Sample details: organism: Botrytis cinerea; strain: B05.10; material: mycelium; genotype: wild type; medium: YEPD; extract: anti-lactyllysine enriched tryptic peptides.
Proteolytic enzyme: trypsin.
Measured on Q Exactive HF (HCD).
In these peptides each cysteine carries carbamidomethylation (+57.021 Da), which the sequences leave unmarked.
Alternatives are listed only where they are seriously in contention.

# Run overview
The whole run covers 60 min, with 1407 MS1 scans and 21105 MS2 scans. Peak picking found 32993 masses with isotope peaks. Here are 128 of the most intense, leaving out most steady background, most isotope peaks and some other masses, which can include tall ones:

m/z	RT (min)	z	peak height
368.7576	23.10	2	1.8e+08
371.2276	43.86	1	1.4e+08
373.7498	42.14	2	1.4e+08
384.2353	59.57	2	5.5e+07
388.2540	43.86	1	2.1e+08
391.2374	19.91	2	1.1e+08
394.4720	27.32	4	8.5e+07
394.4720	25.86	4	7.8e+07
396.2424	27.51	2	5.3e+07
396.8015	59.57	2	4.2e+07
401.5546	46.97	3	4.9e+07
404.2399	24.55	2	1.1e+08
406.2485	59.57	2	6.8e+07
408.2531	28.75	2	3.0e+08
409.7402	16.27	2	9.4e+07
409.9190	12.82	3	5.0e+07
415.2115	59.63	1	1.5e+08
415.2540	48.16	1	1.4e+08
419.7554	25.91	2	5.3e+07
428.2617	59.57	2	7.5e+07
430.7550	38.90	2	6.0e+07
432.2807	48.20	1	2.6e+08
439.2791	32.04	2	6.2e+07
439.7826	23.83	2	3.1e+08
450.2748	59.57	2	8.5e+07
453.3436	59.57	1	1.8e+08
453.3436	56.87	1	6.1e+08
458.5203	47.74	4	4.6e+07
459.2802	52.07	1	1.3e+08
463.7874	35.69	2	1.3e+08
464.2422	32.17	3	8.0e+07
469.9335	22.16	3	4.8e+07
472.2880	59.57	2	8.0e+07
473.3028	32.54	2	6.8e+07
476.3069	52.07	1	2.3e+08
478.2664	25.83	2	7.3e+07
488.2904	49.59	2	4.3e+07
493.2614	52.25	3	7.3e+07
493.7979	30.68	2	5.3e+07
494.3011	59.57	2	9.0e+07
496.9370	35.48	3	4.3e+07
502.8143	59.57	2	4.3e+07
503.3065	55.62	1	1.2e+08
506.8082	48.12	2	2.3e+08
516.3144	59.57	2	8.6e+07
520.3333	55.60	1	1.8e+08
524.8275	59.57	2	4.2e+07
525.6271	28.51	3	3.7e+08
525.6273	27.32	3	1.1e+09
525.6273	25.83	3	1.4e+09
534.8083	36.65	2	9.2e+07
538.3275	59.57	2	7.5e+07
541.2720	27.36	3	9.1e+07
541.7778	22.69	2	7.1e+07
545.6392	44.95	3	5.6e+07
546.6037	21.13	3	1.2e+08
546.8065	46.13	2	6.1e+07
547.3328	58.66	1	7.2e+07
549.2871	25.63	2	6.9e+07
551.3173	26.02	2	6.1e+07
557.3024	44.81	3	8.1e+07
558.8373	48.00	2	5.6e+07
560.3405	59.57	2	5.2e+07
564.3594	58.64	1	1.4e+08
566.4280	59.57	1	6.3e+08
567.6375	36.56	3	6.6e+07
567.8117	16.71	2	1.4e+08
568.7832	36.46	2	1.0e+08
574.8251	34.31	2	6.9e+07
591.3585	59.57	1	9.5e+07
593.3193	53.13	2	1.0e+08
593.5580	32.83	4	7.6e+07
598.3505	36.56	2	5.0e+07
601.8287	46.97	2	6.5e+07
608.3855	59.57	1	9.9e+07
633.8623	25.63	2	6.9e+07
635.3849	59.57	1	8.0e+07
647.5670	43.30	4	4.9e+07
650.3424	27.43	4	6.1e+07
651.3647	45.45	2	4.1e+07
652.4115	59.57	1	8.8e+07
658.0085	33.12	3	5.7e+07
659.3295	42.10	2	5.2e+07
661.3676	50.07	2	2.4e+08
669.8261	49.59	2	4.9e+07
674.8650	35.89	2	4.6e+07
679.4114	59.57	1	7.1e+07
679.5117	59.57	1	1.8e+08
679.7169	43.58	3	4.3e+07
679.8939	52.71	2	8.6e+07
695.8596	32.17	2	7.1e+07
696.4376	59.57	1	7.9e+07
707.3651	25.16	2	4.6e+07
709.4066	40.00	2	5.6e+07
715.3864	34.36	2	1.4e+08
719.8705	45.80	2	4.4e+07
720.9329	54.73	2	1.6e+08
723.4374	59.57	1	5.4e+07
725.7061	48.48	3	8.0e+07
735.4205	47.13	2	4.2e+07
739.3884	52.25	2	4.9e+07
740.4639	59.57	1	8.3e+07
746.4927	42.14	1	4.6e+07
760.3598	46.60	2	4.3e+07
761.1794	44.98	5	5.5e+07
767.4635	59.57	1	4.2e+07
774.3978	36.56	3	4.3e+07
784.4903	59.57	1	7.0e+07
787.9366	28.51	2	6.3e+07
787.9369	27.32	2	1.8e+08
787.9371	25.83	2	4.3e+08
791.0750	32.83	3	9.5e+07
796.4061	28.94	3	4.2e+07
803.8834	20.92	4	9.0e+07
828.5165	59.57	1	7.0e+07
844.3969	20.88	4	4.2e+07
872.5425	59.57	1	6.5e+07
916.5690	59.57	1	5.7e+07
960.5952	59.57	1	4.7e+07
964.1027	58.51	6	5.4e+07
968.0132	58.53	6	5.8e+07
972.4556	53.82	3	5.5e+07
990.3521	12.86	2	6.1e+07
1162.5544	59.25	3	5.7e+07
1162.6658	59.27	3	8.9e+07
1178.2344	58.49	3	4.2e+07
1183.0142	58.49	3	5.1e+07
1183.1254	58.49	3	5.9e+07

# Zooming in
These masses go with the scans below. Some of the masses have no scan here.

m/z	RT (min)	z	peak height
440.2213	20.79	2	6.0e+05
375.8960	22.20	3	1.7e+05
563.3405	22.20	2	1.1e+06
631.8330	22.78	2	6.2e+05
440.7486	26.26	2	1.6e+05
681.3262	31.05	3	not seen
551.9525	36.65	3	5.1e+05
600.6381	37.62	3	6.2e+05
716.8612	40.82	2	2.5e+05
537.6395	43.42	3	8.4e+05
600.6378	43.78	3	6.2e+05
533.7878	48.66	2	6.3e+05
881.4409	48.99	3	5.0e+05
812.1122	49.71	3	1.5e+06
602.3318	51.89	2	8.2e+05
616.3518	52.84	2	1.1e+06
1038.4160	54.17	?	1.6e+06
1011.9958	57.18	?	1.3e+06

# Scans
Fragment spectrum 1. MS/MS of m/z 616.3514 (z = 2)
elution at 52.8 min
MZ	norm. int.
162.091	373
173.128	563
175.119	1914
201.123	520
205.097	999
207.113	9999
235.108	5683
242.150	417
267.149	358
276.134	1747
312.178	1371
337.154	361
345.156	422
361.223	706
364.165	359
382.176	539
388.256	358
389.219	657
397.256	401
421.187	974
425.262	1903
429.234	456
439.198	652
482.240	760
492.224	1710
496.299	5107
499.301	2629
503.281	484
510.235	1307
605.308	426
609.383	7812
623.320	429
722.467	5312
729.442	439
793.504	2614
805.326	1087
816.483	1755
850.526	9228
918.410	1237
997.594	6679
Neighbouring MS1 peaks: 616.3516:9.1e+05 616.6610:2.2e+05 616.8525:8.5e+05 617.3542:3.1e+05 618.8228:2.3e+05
Proposed peptide: SFFGAILALHR [very strong]
Labelled peaks: 175.119 y1, 312.178 y2, 425.262 y3, 496.299 y4, 609.383 y5, 722.467 y6, 793.504 y7, 397.256 y7++, 850.526 y8, 997.594 y9, 499.301 y9++, 235.108 b2, 382.176 b3, 439.198 b4, 510.235 b5, 623.320 b6, 364.165 b3-H2O, 421.187 b4-H2O, 492.224 b5-H2O, 605.308 b6-H2O, 207.113 a2, 482.240 a5, 205.097 internal FG, 242.150 internal GAI, 276.134 internal FGA, 389.219 internal FGAI

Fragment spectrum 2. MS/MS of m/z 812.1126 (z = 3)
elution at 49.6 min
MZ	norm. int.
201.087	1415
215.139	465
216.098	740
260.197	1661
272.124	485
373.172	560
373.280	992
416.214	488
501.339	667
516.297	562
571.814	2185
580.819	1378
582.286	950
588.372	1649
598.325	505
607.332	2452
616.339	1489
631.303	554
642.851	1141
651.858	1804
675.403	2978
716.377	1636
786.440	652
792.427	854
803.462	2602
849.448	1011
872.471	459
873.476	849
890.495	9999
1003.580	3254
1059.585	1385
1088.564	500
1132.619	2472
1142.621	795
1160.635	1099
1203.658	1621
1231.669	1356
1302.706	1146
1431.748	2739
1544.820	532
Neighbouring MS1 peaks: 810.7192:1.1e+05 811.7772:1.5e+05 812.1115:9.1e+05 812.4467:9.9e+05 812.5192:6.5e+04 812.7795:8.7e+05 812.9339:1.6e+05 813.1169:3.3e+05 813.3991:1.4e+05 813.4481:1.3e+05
Proposed peptide: TTLEHPLGPLTAAEISQSSQIIK [very strong]
Labelled peaks: 260.197 y2, 373.280 y3, 501.339 y4, 588.372 y5, 675.403 y6, 803.462 y7, 890.495 y8, 1003.580 y9, 1132.619 y10, 1203.658 y11, 582.286 b5, 792.427 b7, 849.448 b8, 1059.585 b10, 1160.635 b11, 580.819 b11++, 1231.669 b12, 616.339 b12++, 1302.706 b13, 651.858 b13++, 1431.748 b14, 716.377 b14++, 1544.820 b15, 786.440 y7-NH3, 873.476 y8-NH3, 1142.621 b11-H2O, 571.814 b11-H2O++, 607.332 b12-H2O++, 642.851 b13-H2O++, 201.087 internal AE, 215.139 internal TL, 216.098 internal SQ, 272.124 internal AAE, 373.172 internal TAAE, 416.214 internal ISQS

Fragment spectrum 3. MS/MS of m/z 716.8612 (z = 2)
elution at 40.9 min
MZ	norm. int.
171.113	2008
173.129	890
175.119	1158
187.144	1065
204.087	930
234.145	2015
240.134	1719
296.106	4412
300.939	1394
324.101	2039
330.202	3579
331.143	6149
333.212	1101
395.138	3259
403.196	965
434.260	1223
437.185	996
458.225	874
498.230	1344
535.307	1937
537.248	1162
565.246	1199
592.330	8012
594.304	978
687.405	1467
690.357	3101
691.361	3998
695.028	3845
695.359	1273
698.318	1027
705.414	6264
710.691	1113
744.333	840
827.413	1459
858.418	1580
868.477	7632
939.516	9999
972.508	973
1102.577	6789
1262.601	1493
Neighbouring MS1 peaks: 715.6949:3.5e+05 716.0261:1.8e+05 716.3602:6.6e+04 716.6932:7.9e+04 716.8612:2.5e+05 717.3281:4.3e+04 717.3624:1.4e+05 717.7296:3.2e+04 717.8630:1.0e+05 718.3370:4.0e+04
Proposed peptide: GLCYAYIGTTVSK [very strong]
Labelled peaks: 234.145 y2, 333.212 y3, 434.260 y4, 535.307 y5, 592.330 y6, 705.414 y7, 868.477 y8, 939.516 y9, 1102.577 y10, 1262.601 y11, 171.113 b2, 331.143 b3, 565.246 b5, 687.405 y7-H2O, 537.248 a5, 296.106 internal CY-CO, 324.101 internal CY, 395.138 internal CYA, 437.185 internal LCY
Probable co-eluting peptide: ERPDM(ox)VLIM(ox)TVHPGFGGQK, 3+, precursor 715.36. Ions: 498.230 b4, 690.357 y7, 744.333 b6, 827.413 y8

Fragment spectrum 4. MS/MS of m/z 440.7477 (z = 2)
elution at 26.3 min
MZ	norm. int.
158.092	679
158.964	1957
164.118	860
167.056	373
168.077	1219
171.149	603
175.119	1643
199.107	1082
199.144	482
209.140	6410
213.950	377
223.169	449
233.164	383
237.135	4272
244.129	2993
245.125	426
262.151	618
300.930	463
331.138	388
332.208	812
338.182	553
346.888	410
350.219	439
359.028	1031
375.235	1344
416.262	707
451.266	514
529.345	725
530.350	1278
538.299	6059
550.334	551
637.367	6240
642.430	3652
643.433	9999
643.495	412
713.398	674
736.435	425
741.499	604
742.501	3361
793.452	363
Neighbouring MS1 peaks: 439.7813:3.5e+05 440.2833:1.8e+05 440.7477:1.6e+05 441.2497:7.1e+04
Proposed peptide: SGVVYISR [weak] or SGVVYLSR [weak]
These differ only by I and L, which have the same mass.
Labelled peaks (best match): 175.119 y1, 262.151 y2, 375.235 y3, 538.299 y4, 637.367 y5, 736.435 y6, 793.452 y7, 244.129 b3, 158.092 y1-NH3, 245.125 y2-NH3
Probable co-eluting peptide: HVLILAGR, 2+, precursor 439.78. Ions: 237.135 b2, 350.219 b3, 416.262 y4, 529.345 y5, 642.430 y6, 741.499 y7

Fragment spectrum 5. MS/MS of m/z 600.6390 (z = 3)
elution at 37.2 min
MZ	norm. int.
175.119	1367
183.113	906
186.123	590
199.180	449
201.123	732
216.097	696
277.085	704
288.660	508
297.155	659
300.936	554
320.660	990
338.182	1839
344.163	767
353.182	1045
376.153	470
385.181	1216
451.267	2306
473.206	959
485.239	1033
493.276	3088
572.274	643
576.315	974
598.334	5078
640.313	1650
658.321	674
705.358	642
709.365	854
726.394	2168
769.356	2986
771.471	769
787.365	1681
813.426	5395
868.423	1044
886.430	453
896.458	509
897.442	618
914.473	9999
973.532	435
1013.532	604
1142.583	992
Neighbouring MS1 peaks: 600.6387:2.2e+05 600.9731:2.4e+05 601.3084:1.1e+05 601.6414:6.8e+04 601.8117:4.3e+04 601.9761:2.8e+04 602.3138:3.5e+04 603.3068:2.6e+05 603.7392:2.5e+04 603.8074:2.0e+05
Proposed peptide: EGKPVM(ox)EVTSQFLYR [very strong]
Labelled peaks: 175.119 y1, 338.182 y2, 451.267 y3, 598.334 y4, 726.394 y5, 813.426 y6, 914.473 y7, 1013.532 y8, 1142.583 y9, 658.321 b6, 787.365 b7, 886.430 b8, 709.365 y5-NH3, 896.458 y7-H2O, 897.442 y7-NH3, 297.155 b3-H2O, 493.276 b5-H2O, 640.313 b6-H2O, 320.660 b6-H2O++, 769.356 b7-H2O, 385.181 b7-H2O++, 868.423 b8-H2O, 485.239 b9-H2O++, 183.113 internal VT-H2O, 186.123 internal GK, 201.123 internal VT, 216.097 internal SQ, 277.085 internal M(ox)E, 344.163 internal PVM(ox), 376.153 internal VM(ox)E, 473.206 internal PVM(ox)E, 572.274 internal PVM(ox)EV

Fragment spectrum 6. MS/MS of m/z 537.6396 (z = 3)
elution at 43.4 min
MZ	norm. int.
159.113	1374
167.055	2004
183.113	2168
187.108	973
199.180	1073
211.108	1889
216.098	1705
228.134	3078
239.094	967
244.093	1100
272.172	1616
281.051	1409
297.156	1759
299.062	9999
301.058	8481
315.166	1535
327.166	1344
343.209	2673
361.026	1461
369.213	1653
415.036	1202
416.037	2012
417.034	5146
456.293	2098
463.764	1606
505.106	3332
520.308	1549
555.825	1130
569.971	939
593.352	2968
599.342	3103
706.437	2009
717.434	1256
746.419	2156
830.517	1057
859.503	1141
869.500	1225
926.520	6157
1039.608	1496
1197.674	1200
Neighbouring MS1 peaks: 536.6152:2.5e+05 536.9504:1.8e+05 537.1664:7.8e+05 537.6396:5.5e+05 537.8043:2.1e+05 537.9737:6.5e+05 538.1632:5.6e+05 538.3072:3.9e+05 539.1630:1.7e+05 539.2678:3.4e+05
Proposed peptide: LNSVSAIGYLHIAPR [very strong]
Labelled peaks: 272.172 y2, 343.209 y3, 456.293 y4, 593.352 y5, 706.437 y6, 869.500 y7, 926.520 y8, 463.764 y8++, 1039.608 y9, 520.308 y9++, 555.825 y10++, 1197.674 y11, 599.342 y11++, 228.134 b2, 315.166 b3, 211.108 b2-NH3, 297.156 b3-H2O, 159.113 internal SV-CO, 187.108 internal SV

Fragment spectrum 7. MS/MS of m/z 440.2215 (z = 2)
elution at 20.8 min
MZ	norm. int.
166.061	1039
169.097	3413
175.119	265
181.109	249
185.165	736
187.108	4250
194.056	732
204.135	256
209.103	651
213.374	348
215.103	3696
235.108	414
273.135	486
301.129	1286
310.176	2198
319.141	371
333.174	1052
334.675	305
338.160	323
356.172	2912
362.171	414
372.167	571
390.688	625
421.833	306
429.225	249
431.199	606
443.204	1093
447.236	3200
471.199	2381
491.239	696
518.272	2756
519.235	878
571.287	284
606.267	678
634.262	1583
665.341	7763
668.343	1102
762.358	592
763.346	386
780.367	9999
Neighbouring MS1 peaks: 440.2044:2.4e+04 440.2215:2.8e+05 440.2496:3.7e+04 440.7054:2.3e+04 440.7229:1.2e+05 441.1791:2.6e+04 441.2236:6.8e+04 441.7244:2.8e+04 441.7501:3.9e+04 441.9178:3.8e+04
Proposed peptide: VDFAHYK [very strong]
Labelled peaks: 310.176 y2, 447.236 y3, 518.272 y4, 665.341 y5, 333.174 y5++, 780.367 y6, 390.688 y6++, 215.103 b2, 362.171 b3, 429.225 y3-H2O, 762.358 y6-H2O, 763.346 y6-NH3, 187.108 a2, 181.109 internal AH-CO, 209.103 internal AH, 273.135 internal HY-CO, 301.129 internal HY, 356.172 internal FAH, 372.167 internal AHY, 471.199 internal DFAH, 519.235 internal FAHY

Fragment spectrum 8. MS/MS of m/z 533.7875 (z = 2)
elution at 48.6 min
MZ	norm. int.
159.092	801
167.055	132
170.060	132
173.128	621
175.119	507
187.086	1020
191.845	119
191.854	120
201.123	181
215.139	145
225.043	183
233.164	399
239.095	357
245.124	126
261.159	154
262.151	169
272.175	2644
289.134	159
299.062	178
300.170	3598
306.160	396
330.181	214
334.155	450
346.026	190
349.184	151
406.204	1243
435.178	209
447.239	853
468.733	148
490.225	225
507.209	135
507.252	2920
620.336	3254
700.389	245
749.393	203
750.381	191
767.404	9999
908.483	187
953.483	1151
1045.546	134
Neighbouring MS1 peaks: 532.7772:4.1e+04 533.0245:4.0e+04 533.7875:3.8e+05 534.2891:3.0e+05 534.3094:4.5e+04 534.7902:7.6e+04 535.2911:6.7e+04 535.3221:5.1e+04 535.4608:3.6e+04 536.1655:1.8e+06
Proposed peptide: IWFITGSSR [very strong]
Labelled peaks: 175.119 y1, 262.151 y2, 349.184 y3, 406.204 y4, 507.252 y5, 620.336 y6, 767.404 y7, 953.483 y8, 300.170 b2, 447.239 b3, 245.124 y2-NH3, 490.225 y5-NH3, 749.393 y7-H2O, 750.381 y7-NH3, 468.733 y8-NH3++, 272.175 a2, 215.139 internal IT, 233.164 internal FI-CO, 261.159 internal FI, 306.160 internal WF-CO, 334.155 internal WF, 159.092 immonium W

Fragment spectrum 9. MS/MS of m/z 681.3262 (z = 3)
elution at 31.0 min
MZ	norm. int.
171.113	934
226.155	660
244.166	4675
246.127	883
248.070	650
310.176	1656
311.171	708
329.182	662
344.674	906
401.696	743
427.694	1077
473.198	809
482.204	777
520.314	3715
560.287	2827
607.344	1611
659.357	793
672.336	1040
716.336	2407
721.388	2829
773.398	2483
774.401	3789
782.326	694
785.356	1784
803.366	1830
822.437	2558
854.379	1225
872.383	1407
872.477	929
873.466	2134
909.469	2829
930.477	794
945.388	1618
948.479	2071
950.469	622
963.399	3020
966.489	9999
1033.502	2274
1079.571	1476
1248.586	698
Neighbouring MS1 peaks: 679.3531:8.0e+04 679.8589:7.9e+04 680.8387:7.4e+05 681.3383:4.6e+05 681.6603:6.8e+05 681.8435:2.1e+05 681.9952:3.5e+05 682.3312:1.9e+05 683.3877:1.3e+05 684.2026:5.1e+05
Proposed peptide: GIHSTGYSCLGSTNSPLYK [very strong]
Labelled peaks: 310.176 y2, 520.314 y4, 607.344 y5, 721.388 y6, 822.437 y7, 909.469 y8, 966.489 y9, 1079.571 y10, 171.113 b2, 716.336 b7, 803.366 b8, 963.399 b9, 482.204 b9++, 948.479 y9-H2O, 785.356 b8-H2O, 945.388 b9-H2O, 473.198 b9-H2O++, 248.070 internal SC
Probable co-eluting peptide: LGGTCVNVGCVPK, 2+, precursor 680.84. Ions: 244.166 y2, 329.182 b4, 560.287 y5, 659.357 y6, 773.398 y7

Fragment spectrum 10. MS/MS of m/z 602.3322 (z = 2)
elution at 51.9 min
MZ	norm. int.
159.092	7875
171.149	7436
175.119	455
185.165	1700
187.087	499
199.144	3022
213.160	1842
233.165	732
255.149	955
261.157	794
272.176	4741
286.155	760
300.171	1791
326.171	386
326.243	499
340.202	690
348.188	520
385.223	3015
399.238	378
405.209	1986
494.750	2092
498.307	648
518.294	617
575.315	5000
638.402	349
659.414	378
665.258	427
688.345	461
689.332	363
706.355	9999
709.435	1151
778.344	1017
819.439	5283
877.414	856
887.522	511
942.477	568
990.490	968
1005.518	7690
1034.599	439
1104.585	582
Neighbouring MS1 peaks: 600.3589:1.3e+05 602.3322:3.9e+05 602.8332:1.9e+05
Proposed peptide: VVWIMGLGSNK [very strong]
Labelled peaks: 261.157 y2, 348.188 y3, 405.209 y4, 518.294 y5, 575.315 y6, 706.355 y7, 819.439 y8, 1005.518 y9, 1104.585 y10, 199.144 b2, 385.223 b3, 498.307 b4, 688.345 y7-H2O, 689.332 y7-NH3, 494.750 y9-NH3++, 171.149 a2, 272.176 internal WI-CO, 286.155 internal VW, 300.171 internal WI, 399.238 internal VWI, 159.092 immonium W

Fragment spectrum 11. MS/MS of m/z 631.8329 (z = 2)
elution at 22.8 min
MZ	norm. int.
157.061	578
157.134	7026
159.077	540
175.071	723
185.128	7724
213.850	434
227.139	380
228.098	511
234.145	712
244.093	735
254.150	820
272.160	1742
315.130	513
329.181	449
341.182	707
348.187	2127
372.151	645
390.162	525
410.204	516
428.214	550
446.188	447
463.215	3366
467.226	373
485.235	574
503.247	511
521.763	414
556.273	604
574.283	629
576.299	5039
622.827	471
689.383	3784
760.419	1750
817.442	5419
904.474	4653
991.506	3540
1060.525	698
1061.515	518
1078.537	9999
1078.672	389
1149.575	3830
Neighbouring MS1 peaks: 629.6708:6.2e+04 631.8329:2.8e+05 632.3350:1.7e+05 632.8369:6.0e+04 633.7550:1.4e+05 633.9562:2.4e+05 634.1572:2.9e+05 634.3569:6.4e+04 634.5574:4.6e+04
Proposed peptide: IASSSGAIIDNSK [very strong]
Labelled peaks: 234.145 y2, 348.187 y3, 463.215 y4, 576.299 y5, 689.383 y6, 760.419 y7, 817.442 y8, 904.474 y9, 991.506 y10, 1078.537 y11, 1149.575 y12, 185.128 b2, 272.160 b3, 503.247 b6, 574.283 b7, 446.188 y4-NH3, 1060.525 y11-H2O, 1061.515 y11-NH3, 254.150 b3-H2O, 341.182 b4-H2O, 428.214 b5-H2O, 485.235 b6-H2O, 556.273 b7-H2O, 157.134 a2, 622.827 precursor-H2O++, 157.061 internal SS-H2O, 159.077 internal AS, 175.071 internal SS, 329.181 internal SGAI

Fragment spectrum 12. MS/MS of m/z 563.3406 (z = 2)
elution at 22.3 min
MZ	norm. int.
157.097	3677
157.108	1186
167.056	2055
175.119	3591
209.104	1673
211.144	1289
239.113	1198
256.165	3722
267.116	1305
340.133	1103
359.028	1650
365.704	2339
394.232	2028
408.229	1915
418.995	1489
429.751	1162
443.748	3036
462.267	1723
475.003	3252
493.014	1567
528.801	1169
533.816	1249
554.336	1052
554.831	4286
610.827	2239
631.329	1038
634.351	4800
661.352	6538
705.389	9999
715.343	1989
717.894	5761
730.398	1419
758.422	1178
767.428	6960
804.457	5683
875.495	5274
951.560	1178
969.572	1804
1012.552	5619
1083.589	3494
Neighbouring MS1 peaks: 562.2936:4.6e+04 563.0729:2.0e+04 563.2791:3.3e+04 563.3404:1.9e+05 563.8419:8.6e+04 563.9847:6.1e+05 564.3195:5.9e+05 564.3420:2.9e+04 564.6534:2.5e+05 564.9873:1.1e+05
Proposed peptide: RPEIQIK(hib)R [very weak] or RGTGGLRPRR [very weak]
The fragments do not clearly separate these candidates.
Labelled peaks (best match): 175.119 y1, 969.572 y7, 951.560 b7, 157.108 y1-H2O, 554.336 precursor-H2O++, 554.831 precursor-NH3++

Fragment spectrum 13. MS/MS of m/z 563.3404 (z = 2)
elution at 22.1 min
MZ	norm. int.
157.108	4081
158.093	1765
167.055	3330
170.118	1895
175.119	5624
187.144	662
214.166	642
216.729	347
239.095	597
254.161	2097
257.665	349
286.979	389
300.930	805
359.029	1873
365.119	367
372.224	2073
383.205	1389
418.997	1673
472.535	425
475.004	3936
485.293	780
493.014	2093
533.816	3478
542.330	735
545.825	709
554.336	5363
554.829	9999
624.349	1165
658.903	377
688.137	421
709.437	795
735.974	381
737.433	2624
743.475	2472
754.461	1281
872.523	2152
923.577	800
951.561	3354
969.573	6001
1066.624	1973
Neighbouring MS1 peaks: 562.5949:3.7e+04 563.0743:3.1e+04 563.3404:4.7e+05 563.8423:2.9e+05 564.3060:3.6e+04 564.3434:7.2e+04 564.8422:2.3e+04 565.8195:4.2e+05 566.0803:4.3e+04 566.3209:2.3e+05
Proposed peptide: RPEIQIK(hib)R [strong]
Labelled peaks: 175.119 y1, 743.475 y5, 872.523 y6, 969.573 y7, 485.293 y7++, 254.161 b2, 383.205 b3, 624.349 b5, 737.433 b6, 951.561 b7, 157.108 y1-H2O, 158.093 y1-NH3, 372.224 y2-NH3, 709.437 a6, 554.336 precursor-H2O++, 554.829 precursor-NH3++

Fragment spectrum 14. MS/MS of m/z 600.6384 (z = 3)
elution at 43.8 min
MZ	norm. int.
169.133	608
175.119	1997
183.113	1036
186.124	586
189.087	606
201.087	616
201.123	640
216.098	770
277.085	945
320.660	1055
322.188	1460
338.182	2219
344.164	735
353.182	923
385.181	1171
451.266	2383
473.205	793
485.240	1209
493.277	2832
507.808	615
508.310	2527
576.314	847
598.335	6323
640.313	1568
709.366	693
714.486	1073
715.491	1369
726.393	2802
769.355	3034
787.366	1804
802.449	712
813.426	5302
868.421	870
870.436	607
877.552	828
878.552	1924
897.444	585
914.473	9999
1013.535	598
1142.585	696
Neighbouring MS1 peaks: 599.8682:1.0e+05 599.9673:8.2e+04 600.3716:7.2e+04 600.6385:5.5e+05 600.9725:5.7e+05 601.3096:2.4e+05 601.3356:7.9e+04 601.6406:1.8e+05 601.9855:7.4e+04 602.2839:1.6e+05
Same precursor as scan 5, but 7 min later. Recurring here: scan 5's y2, y3, y4, y5, y6, y7, y8 and y9.
Proposed peptide: EGKPVM(ox)EVTSQFLYR [very strong]
Labelled peaks: 175.119 y1, 338.182 y2, 451.266 y3, 598.335 y4, 726.393 y5, 813.426 y6, 914.473 y7, 1013.535 y8, 1142.585 y9, 787.366 b7, 709.366 y5-NH3, 897.444 y7-NH3, 493.277 b5-H2O, 640.313 b6-H2O, 320.660 b6-H2O++, 769.355 b7-H2O, 385.181 b7-H2O++, 868.421 b8-H2O, 485.240 b9-H2O++, 183.113 internal VT-H2O, 186.124 internal GK, 189.087 internal TS, 201.123 internal VT, 216.098 internal SQ, 277.085 internal M(ox)E, 344.164 internal PVM(ox), 473.205 internal PVM(ox)E

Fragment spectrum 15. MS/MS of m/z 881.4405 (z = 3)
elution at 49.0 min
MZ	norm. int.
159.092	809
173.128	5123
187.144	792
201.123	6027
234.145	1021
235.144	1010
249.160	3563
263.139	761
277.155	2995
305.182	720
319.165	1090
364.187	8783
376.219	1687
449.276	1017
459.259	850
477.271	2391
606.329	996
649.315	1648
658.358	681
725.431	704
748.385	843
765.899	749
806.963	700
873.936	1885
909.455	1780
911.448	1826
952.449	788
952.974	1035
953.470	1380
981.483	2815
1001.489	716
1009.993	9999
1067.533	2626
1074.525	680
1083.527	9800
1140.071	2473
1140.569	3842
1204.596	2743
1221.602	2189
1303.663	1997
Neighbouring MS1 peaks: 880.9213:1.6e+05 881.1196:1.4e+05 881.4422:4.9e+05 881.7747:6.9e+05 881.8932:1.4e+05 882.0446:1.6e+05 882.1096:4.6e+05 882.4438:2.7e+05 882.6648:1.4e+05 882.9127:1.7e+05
Proposed peptide: TVYLFGGSASEGAVVHGVYVGTDAASK [very strong]
Labelled peaks: 234.145 y2, 305.182 y3, 376.219 y4, 649.315 y7, 748.385 y8, 911.448 y9, 1067.533 y11, 1204.596 y12, 1303.663 y13, 765.899 y16++, 873.936 y18++, 909.455 y19++, 952.974 y20++, 981.483 y21++, 1009.993 y22++, 1083.527 y23++, 1140.071 y24++, 1221.602 y25++, 201.123 b2, 364.187 b3, 477.271 b4, 1001.489 y22-NH3++, 1074.525 y23-H2O++, 459.259 b4-H2O, 606.329 b5-H2O, 173.128 a2, 449.276 a4, 235.144 internal VY-CO, 249.160 internal YL-CO, 263.139 internal VY, 277.155 internal YL, 953.470 y20++ M+1, 1140.569 y24++ M+1

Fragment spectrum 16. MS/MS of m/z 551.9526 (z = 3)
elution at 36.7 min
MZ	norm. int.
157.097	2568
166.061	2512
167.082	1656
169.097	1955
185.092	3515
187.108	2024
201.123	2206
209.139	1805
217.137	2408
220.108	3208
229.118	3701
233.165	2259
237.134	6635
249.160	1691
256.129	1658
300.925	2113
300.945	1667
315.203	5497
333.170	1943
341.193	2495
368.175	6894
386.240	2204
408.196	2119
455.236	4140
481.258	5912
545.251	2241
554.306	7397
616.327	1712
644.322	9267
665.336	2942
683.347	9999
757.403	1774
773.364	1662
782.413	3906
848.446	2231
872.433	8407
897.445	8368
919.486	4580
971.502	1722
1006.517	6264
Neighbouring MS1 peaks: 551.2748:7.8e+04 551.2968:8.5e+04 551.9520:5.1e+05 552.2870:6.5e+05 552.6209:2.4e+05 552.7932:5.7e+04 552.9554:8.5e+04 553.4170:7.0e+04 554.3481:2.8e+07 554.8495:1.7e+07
Proposed peptide: VHMLYIDVEVNGHK [very strong]
Labelled peaks: 341.193 y3, 455.236 y4, 554.306 y5, 683.347 y6, 782.413 y7, 897.445 y8, 237.134 b2, 368.175 b3, 481.258 b4, 644.322 b5, 757.403 b6, 872.433 b7, 971.502 b8, 665.336 y6-H2O, 333.170 y6-H2O++, 209.139 a2, 616.327 a5, 201.123 internal ID-CO, 229.118 internal ID, 408.196 internal MLY, 545.251 internal HMLY

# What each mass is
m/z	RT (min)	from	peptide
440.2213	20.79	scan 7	VDFAHYK
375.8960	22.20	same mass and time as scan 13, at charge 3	RPEIQIK(hib)R
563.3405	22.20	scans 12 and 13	RPEIQIK(hib)R
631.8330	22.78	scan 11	IASSSGAIIDNSK
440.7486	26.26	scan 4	SGVVYISR (I or L uncertain)
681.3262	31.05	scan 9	GIHSTGYSCLGSTNSPLYK
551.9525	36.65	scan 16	VHMLYIDVEVNGHK
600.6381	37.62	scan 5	EGKPVM(ox)EVTSQFLYR
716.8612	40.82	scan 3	GLCYAYIGTTVSK
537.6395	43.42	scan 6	LNSVSAIGYLHIAPR
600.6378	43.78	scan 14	EGKPVM(ox)EVTSQFLYR
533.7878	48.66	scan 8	IWFITGSSR
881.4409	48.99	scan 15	TVYLFGGSASEGAVVHGVYVGTDAASK
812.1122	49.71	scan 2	TTLEHPLGPLTAAEISQSSQIIK
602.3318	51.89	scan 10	VVWIMGLGSNK
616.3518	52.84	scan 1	SFFGAILALHR
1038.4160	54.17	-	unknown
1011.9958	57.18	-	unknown